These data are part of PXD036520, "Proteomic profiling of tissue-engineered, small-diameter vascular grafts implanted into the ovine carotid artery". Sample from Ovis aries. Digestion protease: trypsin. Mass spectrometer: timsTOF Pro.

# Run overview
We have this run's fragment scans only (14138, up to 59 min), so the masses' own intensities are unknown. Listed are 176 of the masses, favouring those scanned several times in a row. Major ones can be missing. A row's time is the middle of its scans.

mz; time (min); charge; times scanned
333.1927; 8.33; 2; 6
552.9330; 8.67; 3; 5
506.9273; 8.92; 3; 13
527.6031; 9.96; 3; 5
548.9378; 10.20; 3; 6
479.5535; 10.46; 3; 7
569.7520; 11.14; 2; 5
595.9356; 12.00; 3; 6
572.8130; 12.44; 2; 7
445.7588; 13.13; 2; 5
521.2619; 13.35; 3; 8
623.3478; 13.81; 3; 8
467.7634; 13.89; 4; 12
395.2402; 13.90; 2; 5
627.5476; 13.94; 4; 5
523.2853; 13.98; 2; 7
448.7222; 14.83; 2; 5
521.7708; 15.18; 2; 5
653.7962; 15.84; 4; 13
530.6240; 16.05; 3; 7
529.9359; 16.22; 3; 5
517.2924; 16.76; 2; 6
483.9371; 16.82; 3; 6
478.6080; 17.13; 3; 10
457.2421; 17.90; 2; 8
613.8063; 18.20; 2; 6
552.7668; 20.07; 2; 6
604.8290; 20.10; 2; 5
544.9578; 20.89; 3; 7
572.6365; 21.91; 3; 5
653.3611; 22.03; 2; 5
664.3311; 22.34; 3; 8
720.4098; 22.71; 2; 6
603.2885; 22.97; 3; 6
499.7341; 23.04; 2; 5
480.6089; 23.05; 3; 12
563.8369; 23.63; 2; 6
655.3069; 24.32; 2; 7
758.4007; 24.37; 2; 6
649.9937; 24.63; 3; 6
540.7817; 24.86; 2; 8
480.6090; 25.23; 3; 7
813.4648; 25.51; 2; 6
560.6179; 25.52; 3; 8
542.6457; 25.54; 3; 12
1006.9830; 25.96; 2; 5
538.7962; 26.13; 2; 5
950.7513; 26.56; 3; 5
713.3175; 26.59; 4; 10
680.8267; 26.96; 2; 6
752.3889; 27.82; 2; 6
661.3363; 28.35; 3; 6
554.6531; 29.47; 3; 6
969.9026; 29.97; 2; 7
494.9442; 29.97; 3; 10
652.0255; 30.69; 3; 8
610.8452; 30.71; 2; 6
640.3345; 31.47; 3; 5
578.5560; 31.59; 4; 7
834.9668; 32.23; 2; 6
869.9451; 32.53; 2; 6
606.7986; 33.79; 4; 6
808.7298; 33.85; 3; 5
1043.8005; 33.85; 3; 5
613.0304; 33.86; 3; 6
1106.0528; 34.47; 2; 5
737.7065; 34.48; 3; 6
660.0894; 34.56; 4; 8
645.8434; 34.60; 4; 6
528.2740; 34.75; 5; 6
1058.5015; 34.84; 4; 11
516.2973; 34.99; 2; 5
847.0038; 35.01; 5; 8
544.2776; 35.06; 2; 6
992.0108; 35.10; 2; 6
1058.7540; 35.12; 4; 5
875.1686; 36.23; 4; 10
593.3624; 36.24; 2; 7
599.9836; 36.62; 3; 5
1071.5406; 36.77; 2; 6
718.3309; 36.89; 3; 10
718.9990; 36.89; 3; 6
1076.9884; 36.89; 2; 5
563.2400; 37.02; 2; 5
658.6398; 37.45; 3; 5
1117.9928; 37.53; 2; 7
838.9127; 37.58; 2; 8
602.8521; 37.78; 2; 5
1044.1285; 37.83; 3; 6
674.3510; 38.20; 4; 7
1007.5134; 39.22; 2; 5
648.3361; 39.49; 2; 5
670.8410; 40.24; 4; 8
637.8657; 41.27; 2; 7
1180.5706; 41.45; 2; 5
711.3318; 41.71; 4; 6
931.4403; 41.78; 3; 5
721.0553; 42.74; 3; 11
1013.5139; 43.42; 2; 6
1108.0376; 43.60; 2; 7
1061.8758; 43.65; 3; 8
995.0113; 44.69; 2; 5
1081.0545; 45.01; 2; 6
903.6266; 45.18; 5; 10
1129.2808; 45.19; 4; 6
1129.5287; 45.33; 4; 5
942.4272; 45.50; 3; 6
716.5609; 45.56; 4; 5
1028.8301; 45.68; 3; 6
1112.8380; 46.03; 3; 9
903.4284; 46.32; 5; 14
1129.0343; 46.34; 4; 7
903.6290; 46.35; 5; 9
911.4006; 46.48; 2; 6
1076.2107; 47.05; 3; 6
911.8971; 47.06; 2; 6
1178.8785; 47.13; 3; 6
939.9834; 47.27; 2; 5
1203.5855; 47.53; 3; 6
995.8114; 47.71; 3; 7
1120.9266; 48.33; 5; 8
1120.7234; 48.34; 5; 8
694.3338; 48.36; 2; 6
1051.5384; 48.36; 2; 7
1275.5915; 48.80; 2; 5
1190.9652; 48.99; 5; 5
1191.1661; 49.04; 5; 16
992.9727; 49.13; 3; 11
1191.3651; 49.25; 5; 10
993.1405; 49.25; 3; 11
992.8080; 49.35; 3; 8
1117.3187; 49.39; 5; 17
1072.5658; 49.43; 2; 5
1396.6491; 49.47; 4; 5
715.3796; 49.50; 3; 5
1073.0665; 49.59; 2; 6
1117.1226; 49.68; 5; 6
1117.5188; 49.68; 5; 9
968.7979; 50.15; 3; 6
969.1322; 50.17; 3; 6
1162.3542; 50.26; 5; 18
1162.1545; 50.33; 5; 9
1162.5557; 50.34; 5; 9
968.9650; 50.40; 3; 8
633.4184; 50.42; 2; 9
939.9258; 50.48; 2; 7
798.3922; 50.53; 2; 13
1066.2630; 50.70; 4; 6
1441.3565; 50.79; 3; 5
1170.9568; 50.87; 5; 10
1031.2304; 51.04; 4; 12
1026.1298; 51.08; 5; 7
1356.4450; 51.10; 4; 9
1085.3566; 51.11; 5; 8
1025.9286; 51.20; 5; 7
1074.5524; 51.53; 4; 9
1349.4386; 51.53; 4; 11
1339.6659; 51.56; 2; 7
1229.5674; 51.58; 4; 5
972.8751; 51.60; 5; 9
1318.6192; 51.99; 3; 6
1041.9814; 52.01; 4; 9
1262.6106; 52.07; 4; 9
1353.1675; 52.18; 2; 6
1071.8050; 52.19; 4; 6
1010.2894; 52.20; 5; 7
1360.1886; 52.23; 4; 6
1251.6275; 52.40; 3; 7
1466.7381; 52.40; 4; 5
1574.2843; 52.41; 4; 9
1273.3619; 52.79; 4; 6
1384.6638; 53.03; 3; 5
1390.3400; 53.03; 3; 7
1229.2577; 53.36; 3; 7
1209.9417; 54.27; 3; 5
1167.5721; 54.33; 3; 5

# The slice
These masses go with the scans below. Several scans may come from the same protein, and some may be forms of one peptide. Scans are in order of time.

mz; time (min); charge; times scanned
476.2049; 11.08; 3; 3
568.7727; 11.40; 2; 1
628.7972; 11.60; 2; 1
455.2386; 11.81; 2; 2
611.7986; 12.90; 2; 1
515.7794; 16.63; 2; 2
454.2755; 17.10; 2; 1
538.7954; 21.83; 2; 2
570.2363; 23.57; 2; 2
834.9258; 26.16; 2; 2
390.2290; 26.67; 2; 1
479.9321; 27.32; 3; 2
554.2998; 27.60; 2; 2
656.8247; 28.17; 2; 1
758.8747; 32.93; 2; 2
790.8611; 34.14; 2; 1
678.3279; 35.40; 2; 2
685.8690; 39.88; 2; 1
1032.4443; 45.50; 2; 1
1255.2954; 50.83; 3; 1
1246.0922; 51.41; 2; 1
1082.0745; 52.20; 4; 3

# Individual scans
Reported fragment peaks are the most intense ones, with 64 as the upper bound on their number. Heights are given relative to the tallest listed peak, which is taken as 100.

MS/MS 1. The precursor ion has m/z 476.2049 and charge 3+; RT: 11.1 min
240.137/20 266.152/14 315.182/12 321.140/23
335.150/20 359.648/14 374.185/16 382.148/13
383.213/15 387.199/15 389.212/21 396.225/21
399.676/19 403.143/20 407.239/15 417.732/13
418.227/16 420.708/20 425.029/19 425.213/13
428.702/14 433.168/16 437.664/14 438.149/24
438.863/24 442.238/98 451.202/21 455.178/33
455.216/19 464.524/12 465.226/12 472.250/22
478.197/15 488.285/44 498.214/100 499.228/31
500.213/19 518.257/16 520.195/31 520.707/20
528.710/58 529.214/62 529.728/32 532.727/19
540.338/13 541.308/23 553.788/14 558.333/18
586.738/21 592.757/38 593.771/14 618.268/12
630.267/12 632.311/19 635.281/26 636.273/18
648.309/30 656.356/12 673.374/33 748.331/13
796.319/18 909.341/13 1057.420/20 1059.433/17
Possible identities:
  [Acetyl]-AEKFNC[Carbamidomethyl]HYC[Carbamidomethyl]R: 0.99
Protein: Four and a half LIM domains protein 1 (JEQ12_020348, A0A835ZL72)
Interpreted peaks:
y3 498.214
y7++ isotope 529.214
y7++ 528.710
y8++ 592.757
y6++ 455.178
y7-NH3++ 520.195
y4 635.281
y2 335.150
b5 632.311
b4 518.257
y6 909.341

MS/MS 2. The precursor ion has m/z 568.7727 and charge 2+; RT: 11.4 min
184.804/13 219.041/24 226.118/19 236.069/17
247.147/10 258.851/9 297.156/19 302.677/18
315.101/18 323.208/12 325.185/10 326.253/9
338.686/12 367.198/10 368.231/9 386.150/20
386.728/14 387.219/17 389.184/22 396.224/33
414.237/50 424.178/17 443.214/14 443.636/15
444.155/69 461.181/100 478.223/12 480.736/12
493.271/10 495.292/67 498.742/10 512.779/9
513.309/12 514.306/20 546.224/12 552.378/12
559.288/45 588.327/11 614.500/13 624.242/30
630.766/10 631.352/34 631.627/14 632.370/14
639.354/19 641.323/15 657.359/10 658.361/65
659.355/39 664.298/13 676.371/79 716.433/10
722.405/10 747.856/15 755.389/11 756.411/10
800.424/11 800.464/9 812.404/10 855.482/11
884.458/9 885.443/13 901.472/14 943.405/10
Possible identities:
  EGKVVYPQC[Carbamidomethyl]G: 0.99
Protein: Uncharacterized protein (A0AC11BUA8)
Interpreted peaks:
y4 461.181
b6 676.371
y4-NH3 444.155
b5-H2O 495.292
b6-H2O 658.361
b4 414.237
b4-H2O 396.224
y5 624.242
int(YPQ) 389.184
int(PQC[Carbamidomethyl]) 386.150
int(PQ) 226.118
b3-H2O 297.156
b7++ 387.219
y2 236.069
b8 901.472
b5 513.309
b6++ 338.686
b8-NH3 884.458

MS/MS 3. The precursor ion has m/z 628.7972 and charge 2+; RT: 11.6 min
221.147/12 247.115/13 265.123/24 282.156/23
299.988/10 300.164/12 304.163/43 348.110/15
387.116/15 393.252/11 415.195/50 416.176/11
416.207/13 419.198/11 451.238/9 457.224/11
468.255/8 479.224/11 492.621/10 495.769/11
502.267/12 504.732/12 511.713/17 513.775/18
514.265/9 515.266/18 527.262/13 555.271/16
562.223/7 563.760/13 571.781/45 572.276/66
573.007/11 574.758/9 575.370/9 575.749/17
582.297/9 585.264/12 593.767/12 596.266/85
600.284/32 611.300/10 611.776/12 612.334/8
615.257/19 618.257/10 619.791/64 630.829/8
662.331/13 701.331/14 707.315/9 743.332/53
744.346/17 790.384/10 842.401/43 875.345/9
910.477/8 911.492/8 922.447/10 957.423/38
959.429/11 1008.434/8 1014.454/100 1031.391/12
Possible identities:
  GGKGDVFYEER: 0.99
Protein: Heme binding protein 1 (HEBP1, A0AC11D1Y8)
Interpreted peaks:
y8 1014.454
y4 596.266
prec-H2O++ 619.791
y5 743.332
b5 415.195
y9++ 571.781
y6 842.401
y2 304.163
y7 957.423
y10++ 600.284
b4-H2O 282.156
b4 300.164
y3-NH3 416.176
y7++ 479.224
b6 514.265

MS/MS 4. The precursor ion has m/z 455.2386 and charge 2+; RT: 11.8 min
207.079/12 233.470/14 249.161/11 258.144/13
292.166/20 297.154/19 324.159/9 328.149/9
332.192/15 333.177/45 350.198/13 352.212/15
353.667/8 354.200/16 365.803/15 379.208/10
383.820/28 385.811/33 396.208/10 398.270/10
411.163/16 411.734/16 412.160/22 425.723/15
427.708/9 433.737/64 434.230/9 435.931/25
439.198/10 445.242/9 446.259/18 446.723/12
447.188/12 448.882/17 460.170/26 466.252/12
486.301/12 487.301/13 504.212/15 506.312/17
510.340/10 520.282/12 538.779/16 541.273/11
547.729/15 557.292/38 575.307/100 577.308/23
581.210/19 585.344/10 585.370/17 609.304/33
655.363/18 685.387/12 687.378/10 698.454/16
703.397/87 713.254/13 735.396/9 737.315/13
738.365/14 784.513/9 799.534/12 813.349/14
Possible identities:
  [Carbamyl]-YKELGEK: 0.85
Protein: Protein disulfide isomerase family A member 3 (PDIA3, A0AC11CY82)
Interpreted peaks:
y5 575.307
y6 703.397
y3 333.177
y5-H2O 557.292
b4 577.308
y4 446.259
y2-H2O 258.144
b1 207.079
b3-NH3 447.188
prec-NH3++ 446.723
y6-H2O 685.387

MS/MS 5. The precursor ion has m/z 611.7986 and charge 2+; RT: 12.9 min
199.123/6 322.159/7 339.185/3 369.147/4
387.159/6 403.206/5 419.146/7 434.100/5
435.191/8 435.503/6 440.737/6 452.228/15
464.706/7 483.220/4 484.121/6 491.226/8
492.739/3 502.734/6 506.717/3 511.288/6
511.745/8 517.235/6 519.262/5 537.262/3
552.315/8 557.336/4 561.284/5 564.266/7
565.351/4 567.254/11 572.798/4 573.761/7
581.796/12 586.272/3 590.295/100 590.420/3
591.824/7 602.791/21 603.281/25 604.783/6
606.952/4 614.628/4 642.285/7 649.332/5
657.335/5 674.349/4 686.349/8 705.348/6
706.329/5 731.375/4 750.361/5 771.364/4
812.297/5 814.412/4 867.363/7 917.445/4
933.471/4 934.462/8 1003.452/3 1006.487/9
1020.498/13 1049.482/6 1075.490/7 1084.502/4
Possible identities:
  [Carbamyl]-AASNLRDNYR: 0.40
Protein: Protein disulfide isomerase family A member 3 (PDIA3, A0AC11CY82), if the peptide is right
Interpreted peaks:
prec-NH3++ 603.281
prec-H2O++ 602.791
y3 452.228
y8-NH3 1020.498
y4 567.254
y3-NH3 435.191
y5-H2O 705.348
b4 387.159
y5-NH3 706.329
y8++ 519.262
b4-H2O 369.147
b7 771.364
b5-NH3 483.220
y7-NH3 933.471

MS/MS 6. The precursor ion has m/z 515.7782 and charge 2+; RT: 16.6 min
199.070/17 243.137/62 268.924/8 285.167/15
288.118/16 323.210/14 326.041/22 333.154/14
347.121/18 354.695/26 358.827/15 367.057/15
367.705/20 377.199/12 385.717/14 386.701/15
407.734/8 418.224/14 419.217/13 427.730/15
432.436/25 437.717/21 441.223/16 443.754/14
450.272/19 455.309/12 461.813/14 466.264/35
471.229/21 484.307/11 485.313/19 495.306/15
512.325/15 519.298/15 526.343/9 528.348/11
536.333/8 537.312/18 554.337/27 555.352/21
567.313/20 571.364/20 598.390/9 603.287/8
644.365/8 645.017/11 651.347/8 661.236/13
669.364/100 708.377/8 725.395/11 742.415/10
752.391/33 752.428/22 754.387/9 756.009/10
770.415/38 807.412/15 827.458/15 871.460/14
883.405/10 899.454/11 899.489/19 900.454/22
Possible identities:
  QRVVADTEL: 0.98
Protein: CD34 molecule (CD34, A0AC11C9P6)
Interpreted peaks:
b6 669.364
y2-H2O 243.137
b7 770.415
b7-H2O 752.391
b5 554.337
b5-NH3 537.312
b8-H2O++ 441.223
int(ADT) 288.118
b2 285.167
b7++ 385.717
a8 871.460
b7-NH3++ 377.199
b8 899.454
a7 742.415
a5 526.343
b5-H2O 536.333
b6-H2O 651.347

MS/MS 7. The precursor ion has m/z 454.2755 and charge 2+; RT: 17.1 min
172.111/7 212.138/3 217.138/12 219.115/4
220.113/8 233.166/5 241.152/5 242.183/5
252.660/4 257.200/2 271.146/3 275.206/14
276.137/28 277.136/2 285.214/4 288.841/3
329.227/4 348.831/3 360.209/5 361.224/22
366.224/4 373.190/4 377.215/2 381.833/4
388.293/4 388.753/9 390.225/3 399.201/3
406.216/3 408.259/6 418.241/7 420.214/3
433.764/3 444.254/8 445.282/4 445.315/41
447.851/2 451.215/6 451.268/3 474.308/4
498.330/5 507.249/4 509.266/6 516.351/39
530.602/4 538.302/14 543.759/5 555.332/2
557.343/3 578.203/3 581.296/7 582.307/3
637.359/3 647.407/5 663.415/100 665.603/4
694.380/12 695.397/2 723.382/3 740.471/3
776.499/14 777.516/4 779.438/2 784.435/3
Possible identities:
  MIFAGIKK: 0.75
  MIFAGLKK: 0.25
Protein: Cytochrome c (CYCS, P62896)
Interpreted peaks under the best match:
y6 663.415
y4 445.315
y5 516.351
y7 776.499
y2 275.206
a2 217.138
y7++ 388.753
int(IK) 242.183
y3 388.293

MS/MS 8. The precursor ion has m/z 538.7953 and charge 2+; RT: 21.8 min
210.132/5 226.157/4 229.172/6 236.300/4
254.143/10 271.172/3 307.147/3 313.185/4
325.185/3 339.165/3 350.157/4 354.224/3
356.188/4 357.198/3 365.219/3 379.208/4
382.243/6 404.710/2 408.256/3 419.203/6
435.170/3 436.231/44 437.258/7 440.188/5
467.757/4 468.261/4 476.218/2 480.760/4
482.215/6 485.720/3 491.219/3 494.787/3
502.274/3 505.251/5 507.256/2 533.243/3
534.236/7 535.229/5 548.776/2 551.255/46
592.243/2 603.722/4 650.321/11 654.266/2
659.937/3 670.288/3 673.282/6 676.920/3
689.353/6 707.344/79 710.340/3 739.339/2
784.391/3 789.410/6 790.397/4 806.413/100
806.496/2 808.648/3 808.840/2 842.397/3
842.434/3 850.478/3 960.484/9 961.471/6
Possible identities: no reliable match

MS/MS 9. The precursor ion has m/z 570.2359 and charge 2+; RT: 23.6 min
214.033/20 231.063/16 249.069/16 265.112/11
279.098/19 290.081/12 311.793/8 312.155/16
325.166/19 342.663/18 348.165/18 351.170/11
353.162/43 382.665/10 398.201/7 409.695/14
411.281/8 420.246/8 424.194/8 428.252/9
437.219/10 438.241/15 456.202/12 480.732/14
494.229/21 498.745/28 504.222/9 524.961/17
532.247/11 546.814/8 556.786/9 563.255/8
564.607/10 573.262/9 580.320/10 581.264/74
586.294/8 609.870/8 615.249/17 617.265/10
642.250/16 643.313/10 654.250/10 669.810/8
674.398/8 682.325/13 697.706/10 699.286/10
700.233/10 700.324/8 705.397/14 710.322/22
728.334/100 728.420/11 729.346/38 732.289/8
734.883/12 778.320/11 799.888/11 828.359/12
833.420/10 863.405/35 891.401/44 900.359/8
Possible identities:
  SGAHIDFYDD: 0.90
Protein: Sepiapterin reductase (SPR, A0AC11B7K8)
Interpreted peaks:
b7 728.334
b6 581.264
b8 891.401
b4 353.162
a8 863.405
b7-H2O 710.322
y2-H2O 231.063
y2 249.069
b6-H2O 563.255

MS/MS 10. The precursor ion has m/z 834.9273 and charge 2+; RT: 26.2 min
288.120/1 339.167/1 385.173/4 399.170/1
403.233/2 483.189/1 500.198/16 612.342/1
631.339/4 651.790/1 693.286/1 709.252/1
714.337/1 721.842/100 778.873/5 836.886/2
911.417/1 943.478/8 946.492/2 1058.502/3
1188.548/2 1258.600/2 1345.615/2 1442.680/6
Possible identities:
  IIPSAEDPSQDIVER: 0.99
Protein: Joining chain of multimeric IgA and IgM (JCHAIN, A0AC11EKZ2)
Interpreted peaks:
y13++ 721.842
int(PSAED) 500.198
y8 943.478
y13 1442.680
int(PSAE) 385.173
y5 631.339
y9 1058.502
y12 1345.615
y11 1258.600
y3 403.233
int(SAE) 288.120

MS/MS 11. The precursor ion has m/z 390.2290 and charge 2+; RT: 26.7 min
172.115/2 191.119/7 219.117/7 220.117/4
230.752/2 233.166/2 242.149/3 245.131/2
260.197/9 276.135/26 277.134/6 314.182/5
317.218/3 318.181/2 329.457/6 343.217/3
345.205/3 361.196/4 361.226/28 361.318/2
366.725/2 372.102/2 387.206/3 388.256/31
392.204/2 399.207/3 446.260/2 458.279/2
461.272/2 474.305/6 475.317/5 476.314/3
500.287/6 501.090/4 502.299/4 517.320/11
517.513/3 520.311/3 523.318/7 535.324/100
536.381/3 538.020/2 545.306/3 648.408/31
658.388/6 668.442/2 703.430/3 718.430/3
Possible identities:
  MIFAGIK: 0.75
  MIFAGLK: 0.25
Protein: Cytochrome c (CYCS, P62896)
Interpreted peaks under the best match:
y5 535.324
y4 388.256
y6 648.408
int(FAG) 276.135
y2 260.197
y3 317.218
int(AGI) 242.149
b3 392.204
b2 245.131

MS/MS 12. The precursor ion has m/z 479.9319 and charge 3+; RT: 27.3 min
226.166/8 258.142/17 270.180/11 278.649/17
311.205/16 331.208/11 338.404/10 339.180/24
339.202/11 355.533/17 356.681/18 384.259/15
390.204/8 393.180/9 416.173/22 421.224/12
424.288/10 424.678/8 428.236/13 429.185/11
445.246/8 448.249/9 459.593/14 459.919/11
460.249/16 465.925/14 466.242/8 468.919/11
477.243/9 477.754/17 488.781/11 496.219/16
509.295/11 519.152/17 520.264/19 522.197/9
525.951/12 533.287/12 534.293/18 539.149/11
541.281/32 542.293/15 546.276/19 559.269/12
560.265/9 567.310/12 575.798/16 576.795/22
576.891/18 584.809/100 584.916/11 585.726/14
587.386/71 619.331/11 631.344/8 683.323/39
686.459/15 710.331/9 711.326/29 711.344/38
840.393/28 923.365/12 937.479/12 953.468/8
Possible identities:
  GVLTSGHQPSSVLR: 0.60
Protein: Protein inhibitor of activated STAT 3 (PIAS3, A0AC11AVS6), if the peptide is right
Interpreted peaks:
y11++ 584.809
y10++ 534.293
b12++ 575.798
b3 270.180
y11+++ 390.204
Probably co-isolated: RHPEYAVSVLLR/3 at m/z 480.61, with b4 520.264, y5 587.386, b5 683.323, y6 686.459

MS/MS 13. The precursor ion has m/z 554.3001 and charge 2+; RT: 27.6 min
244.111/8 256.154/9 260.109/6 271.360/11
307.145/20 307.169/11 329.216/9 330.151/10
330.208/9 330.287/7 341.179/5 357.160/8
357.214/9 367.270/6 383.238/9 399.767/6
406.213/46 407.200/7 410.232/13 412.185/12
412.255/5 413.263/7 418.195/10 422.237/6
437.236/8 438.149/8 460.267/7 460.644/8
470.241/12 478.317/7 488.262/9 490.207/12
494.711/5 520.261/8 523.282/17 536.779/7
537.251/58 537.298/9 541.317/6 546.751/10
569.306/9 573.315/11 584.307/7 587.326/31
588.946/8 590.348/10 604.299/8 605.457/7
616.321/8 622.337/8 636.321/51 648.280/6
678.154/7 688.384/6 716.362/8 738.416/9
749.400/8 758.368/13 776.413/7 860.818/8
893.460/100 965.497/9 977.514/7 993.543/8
Possible identities:
  TLGSIVMVC[Carbamidomethyl]K: 0.99
Protein: Uncharacterized protein (A0AC11BUA8)
Interpreted peaks:
y8 893.460
y4 537.251
y5 636.321
y3 406.213
y2 307.145
int(GSIV) 357.214
y6 749.400
b4-H2O 341.179

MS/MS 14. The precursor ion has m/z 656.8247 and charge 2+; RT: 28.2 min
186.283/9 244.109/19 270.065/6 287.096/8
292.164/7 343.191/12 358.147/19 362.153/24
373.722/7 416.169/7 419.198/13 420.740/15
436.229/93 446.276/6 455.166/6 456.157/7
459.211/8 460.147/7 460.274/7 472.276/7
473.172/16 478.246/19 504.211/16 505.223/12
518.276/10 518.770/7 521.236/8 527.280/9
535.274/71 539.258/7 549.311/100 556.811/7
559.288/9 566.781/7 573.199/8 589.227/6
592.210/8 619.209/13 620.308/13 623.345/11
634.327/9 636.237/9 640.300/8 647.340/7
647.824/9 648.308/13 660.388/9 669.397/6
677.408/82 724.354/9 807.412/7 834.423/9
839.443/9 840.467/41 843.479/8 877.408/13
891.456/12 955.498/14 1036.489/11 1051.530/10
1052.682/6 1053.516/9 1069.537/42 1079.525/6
Possible identities:
  GWNDYKLGFGR: 0.99
Protein: Microfibril-associated glycoprotein 4 (JEQ12_002992, A0A836A921)
Interpreted peaks:
y5 549.311
y4 436.229
y6 677.408
y9++ 535.274
y9 1069.537
y7 840.467
y8++ 478.246
b3 358.147
b2 244.109
b4 473.172
y7++ 420.740
y8 955.498
prec-NH3++ 648.308
y4-NH3 419.198
b5-NH3 619.209
b7 877.408
y9-H2O 1051.530
prec-H2O++ 647.824
b5 636.237
y6-NH3 660.388
b8-NH3++ 459.211
int(NDYK) 521.236
int(YK) 292.164
b4-NH3 456.157
int(KLGF) 446.276
b4-H2O 455.166

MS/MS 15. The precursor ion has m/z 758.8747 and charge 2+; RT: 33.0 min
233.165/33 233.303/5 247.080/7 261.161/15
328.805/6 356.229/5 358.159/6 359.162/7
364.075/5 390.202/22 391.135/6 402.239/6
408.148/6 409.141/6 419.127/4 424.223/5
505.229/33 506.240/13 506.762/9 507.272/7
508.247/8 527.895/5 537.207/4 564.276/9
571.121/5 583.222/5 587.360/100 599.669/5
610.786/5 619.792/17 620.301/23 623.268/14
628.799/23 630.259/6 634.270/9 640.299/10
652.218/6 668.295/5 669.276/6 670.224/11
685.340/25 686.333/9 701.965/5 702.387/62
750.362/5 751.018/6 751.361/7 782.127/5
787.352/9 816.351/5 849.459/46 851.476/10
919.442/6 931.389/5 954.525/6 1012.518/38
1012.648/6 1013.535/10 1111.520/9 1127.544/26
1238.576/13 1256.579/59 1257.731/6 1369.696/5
Possible identities:
  FLEDYFDGNLKR: 0.99
Protein: Protein disulfide isomerase family A member 3 (PDIA3, A0AC11CY82)
Interpreted peaks:
y5 587.360
y6 702.387
y10 1256.579
y7 849.459
y8 1012.518
b4 505.229
a2 233.165
y9 1127.544
y11++ 685.340
y10++ 628.799
b3 390.202
y10-H2O++ 619.792
b2 261.161
y10-H2O 1238.576
a5 640.299
y9++ 564.276
y8++ 506.762
int(LED) 358.159
b5 668.295
int(NLK) 356.229
prec-NH3++ 750.362

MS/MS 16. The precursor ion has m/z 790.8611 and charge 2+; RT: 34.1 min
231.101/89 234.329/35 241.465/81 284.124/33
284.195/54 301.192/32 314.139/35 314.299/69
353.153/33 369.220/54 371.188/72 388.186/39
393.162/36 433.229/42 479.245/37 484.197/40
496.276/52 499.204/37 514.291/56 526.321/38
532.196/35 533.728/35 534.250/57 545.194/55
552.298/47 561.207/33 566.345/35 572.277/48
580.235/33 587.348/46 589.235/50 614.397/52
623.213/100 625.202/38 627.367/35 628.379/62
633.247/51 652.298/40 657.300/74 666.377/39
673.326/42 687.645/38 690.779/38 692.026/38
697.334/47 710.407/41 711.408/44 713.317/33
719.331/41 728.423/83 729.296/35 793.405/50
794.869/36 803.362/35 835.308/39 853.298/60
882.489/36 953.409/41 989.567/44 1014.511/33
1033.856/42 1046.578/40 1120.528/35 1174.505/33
Possible identities:
  LVETALTPDSC[Carbamidomethyl]YPD: 0.90
Protein: Joining chain of multimeric IgA and IgM (JCHAIN, A0AC11EKZ2)
Interpreted peaks:
y5-H2O 623.213
y2 231.101
b7 728.423
y7 853.298
b5 514.291
b5-H2O 496.276
b7-H2O 710.407
y7-H2O 835.308
b6 627.367

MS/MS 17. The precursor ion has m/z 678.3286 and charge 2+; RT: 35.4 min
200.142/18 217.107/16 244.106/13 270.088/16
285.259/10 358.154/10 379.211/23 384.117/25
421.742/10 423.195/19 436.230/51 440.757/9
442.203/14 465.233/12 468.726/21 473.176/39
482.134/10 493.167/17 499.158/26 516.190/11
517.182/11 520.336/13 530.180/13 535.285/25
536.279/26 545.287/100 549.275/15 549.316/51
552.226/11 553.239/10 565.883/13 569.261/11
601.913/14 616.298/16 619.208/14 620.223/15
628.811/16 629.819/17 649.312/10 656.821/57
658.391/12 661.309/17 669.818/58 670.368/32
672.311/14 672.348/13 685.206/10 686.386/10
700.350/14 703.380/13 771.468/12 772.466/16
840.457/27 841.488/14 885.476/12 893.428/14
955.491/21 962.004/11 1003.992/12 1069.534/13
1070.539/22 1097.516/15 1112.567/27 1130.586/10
Possible identities:
  [Carbamyl]-GWNDYKLGFGR: 0.50
  GWNDYK[Carbamyl]LGFGR: 0.25
Protein: Microfibril-associated glycoprotein 4 (JEQ12_002992, A0A836A921), if the peptide is right
Interpreted peaks under the best match:
prec-NH3++ 669.818
y5 549.316
y4 436.230
y7 840.457
b4-NH3 499.158
y9++ 535.285
y3 379.211
y8 955.491
y9 1069.534
b4 516.190

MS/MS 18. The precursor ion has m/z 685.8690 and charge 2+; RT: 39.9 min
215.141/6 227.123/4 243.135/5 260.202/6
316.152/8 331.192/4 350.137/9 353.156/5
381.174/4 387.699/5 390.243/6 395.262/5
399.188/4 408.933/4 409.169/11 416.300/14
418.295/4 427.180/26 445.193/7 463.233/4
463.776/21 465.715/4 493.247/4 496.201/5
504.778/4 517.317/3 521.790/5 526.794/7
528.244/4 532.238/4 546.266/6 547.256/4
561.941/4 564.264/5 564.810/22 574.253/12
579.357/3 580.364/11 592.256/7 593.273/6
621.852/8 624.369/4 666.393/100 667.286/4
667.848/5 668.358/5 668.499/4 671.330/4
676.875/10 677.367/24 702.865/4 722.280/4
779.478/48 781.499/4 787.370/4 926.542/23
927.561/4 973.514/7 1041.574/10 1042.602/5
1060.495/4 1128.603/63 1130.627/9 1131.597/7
Possible identities:
  ELSDFISYLKR: 0.99
Protein: Protein disulfide isomerase family A member 3 (PDIA3, A0AC11CY82)
Interpreted peaks:
y5 666.393
y9 1128.603
y6 779.478
b4-H2O 427.180
y7 926.542
y9++ 564.810
y7++ 463.776
y3 416.300
b5-H2O 574.253
y8 1041.574
int(SDF) 350.137
int(LSD) 316.152
b4 445.193
b5 592.256
y6++ 390.243
a2 215.141
a5 564.264
b2 243.135
y4 579.357

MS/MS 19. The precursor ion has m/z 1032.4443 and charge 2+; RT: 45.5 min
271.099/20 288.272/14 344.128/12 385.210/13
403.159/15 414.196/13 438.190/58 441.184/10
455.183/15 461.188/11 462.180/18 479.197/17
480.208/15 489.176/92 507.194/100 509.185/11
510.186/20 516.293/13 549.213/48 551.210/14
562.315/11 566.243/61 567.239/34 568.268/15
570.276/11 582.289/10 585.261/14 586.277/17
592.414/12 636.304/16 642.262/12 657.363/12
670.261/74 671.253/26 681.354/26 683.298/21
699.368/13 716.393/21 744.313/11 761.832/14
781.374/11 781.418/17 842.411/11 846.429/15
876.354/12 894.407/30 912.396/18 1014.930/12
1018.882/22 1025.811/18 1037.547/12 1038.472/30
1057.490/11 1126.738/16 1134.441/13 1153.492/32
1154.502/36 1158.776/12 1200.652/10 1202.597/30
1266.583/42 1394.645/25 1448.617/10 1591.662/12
Possible identities:
  C[Pyro-carbamidomethyl]LSYYQLDGSNTIQC[Carbamidomethyl]MK: 0.70
Protein: Uncharacterized protein (A0AC11BUA8), if the peptide is right
Interpreted peaks:
b4 507.194
b4-H2O 489.176
b5 670.261
y4 566.243
y3 438.190
y4-NH3 549.213
y11 1266.583
y10 isotope 1154.502
y10 1153.492
y7 894.407
y9 1038.472
y12 1394.645
a4 479.197
int(QLDG) 414.196
a5 642.262
b3 344.128

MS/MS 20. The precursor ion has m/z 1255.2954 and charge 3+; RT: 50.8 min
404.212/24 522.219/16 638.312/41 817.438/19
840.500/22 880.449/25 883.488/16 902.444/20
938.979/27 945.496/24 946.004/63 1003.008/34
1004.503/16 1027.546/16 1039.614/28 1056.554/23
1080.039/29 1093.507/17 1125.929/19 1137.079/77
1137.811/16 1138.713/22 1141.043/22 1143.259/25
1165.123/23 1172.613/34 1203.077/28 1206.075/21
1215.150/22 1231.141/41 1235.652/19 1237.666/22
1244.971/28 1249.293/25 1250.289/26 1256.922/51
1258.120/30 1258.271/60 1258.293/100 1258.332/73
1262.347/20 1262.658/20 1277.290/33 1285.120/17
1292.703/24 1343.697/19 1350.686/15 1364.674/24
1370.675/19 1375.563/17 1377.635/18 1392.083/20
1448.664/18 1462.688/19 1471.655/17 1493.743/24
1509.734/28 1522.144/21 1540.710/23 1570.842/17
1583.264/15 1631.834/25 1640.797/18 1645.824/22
Possible identities:
  ILVC[Carbamidomethyl]LLQGSRDDLSGYVDPGLALQDAQDLYAAGEK: 0.90
Protein: Uncharacterized protein (LOC101114082, A0AC11D7C3)
Interpreted peaks:
y6 638.312
b18++ 1003.008
b20++ 1080.039
y17++ 880.449
prec-H2O+++ 1249.293
y4 404.212
b17++ 945.496
y16-NH3 1645.824
b7 840.500
y22++ 1141.043
b11-H2O 1237.666
y28++ 1462.688
b14 1570.842
y30++ 1583.264

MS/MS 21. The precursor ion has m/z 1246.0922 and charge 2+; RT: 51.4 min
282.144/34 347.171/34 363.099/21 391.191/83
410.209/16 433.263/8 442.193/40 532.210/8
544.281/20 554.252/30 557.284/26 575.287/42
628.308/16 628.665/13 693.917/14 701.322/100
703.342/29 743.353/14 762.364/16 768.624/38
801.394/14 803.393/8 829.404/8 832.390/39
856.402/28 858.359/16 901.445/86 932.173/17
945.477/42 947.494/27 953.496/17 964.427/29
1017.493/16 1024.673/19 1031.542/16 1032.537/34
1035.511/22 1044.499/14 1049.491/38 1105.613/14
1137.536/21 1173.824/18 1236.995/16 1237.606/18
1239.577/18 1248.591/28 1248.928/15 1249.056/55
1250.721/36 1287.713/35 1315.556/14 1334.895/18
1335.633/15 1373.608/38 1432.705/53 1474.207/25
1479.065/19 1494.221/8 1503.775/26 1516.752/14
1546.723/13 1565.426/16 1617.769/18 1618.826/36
Possible identities:
  AGFALDEGLANPTDAFTVFYSER: 0.90
Protein: N-acyl-aliphatic-L-amino acid amidohydrolase (JEQ12_008414, A0A835ZNP2)
Interpreted peaks:
y5 701.322
y7 901.445
y3 391.191
b6 575.287
b10 945.477
b4 347.171
y4 554.252
y14 1617.769
b13-H2O 1239.577
int(VFY) 410.209
y11 1335.633
y13 1546.723

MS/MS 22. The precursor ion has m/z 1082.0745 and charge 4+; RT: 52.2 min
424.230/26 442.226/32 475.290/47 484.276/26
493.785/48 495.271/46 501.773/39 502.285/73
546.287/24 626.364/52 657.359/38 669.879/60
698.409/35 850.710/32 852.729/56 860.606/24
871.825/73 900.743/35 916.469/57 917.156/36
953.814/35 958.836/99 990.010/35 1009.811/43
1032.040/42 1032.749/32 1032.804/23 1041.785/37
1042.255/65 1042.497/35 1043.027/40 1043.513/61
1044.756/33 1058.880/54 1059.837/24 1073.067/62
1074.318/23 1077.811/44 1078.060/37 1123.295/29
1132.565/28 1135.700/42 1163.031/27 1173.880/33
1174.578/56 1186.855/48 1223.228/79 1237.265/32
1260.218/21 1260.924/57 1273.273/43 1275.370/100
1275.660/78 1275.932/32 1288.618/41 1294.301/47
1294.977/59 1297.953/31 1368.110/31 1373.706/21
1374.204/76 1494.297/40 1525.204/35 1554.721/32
Possible identities:
  ISTSLPVLDLIDAIQPGSINYDLLKTENLNEEEKLNNAK: 0.60
Protein: Uncharacterized protein (JEQ12_002032, A0A6P3TK65), if the peptide is right
Interpreted peaks:
y25+++ 958.836
b5 502.285
prec-NH3++++ 1077.811
y26++ 1494.297
prec-NH3++++ isotope 1078.060
b7 698.409
b5-H2O 484.276
y24++ 1373.706

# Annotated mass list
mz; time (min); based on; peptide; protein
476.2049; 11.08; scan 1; [Acetyl]-AEKFNC[Carbamidomethyl]HYC[Carbamidomethyl]R; Four and a half LIM domains protein 1 (A0A835ZL72)
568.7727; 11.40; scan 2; EGKVVYPQC[Carbamidomethyl]G; Uncharacterized protein (A0AC11BUA8)
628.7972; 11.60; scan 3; GGKGDVFYEER; HEBP1
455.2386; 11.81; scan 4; [Carbamyl]-YKELGEK; PDIA3
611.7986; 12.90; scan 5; [Carbamyl]-AASNLRDNYR (only a guess); PDIA3, if the peptide is right
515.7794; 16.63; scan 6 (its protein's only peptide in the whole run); QRVVADTEL; CD34 (rests on one peptide)
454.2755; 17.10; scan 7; MIFAGIKK (I or L uncertain); CYCS
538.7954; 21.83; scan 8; no label; -
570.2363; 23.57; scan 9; SGAHIDFYDD; SPR
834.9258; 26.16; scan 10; IIPSAEDPSQDIVER; JCHAIN
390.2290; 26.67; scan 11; MIFAGIK (I or L uncertain); CYCS
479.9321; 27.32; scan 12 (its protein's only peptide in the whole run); GVLTSGHQPSSVLR (uncertain); PIAS3, if the peptide is right (rests on one peptide)
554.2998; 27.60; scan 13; TLGSIVMVC[Carbamidomethyl]K; Uncharacterized protein (A0AC11BUA8)
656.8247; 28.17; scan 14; GWNDYKLGFGR; Microfibril-associated glycoprotein 4 (A0A836A921)
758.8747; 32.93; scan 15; FLEDYFDGNLKR; PDIA3
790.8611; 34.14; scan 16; LVETALTPDSC[Carbamidomethyl]YPD; JCHAIN
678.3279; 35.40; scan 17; [Carbamyl]-GWNDYKLGFGR (only a guess); Microfibril-associated glycoprotein 4 (A0A836A921), if the peptide is right
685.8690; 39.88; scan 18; ELSDFISYLKR; PDIA3
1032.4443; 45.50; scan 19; C[Pyro-carbamidomethyl]LSYYQLDGSNTIQC[Carbamidomethyl]MK (uncertain); Uncharacterized protein (A0AC11BUA8), if the peptide is right
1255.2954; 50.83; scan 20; ILVC[Carbamidomethyl]LLQGSRDDLSGYVDPGLALQDAQDLYAAGEK; Uncharacterized protein (A0AC11D7C3)
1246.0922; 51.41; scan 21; AGFALDEGLANPTDAFTVFYSER; N-acyl-aliphatic-L-amino acid amidohydrolase (A0A835ZNP2)
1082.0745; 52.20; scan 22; ISTSLPVLDLIDAIQPGSINYDLLKTENLNEEEKLNNAK (uncertain); Uncharacterized protein (A0A6P3TK65), if the peptide is right

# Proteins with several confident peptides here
- Scans 2 and 13: 2 peptides of Uncharacterized protein (A0AC11BUA8). These scans cover residues 58-67 and 1223-1232 of its 1232 residues. Scan 19 may belong here too.
- Scans 4, 15 and 18: 3 peptides of Protein disulfide isomerase family A member 3 (PDIA3, A0AC11CY82). These scans cover residues 352-363, 423-429 and 479-489 of its 512 residues. Scan 5 may belong here too.
- Scans 7 and 11: 2 peptides of Cytochrome c (CYCS, P62896). These scans cover residues 81-88 of its 105 residues.
- Scans 10 and 16: 2 peptides of Joining chain of multimeric IgA and IgM (JCHAIN, A0AC11EKZ2). These scans cover residues 59-73 and 159-172 of its 172 residues.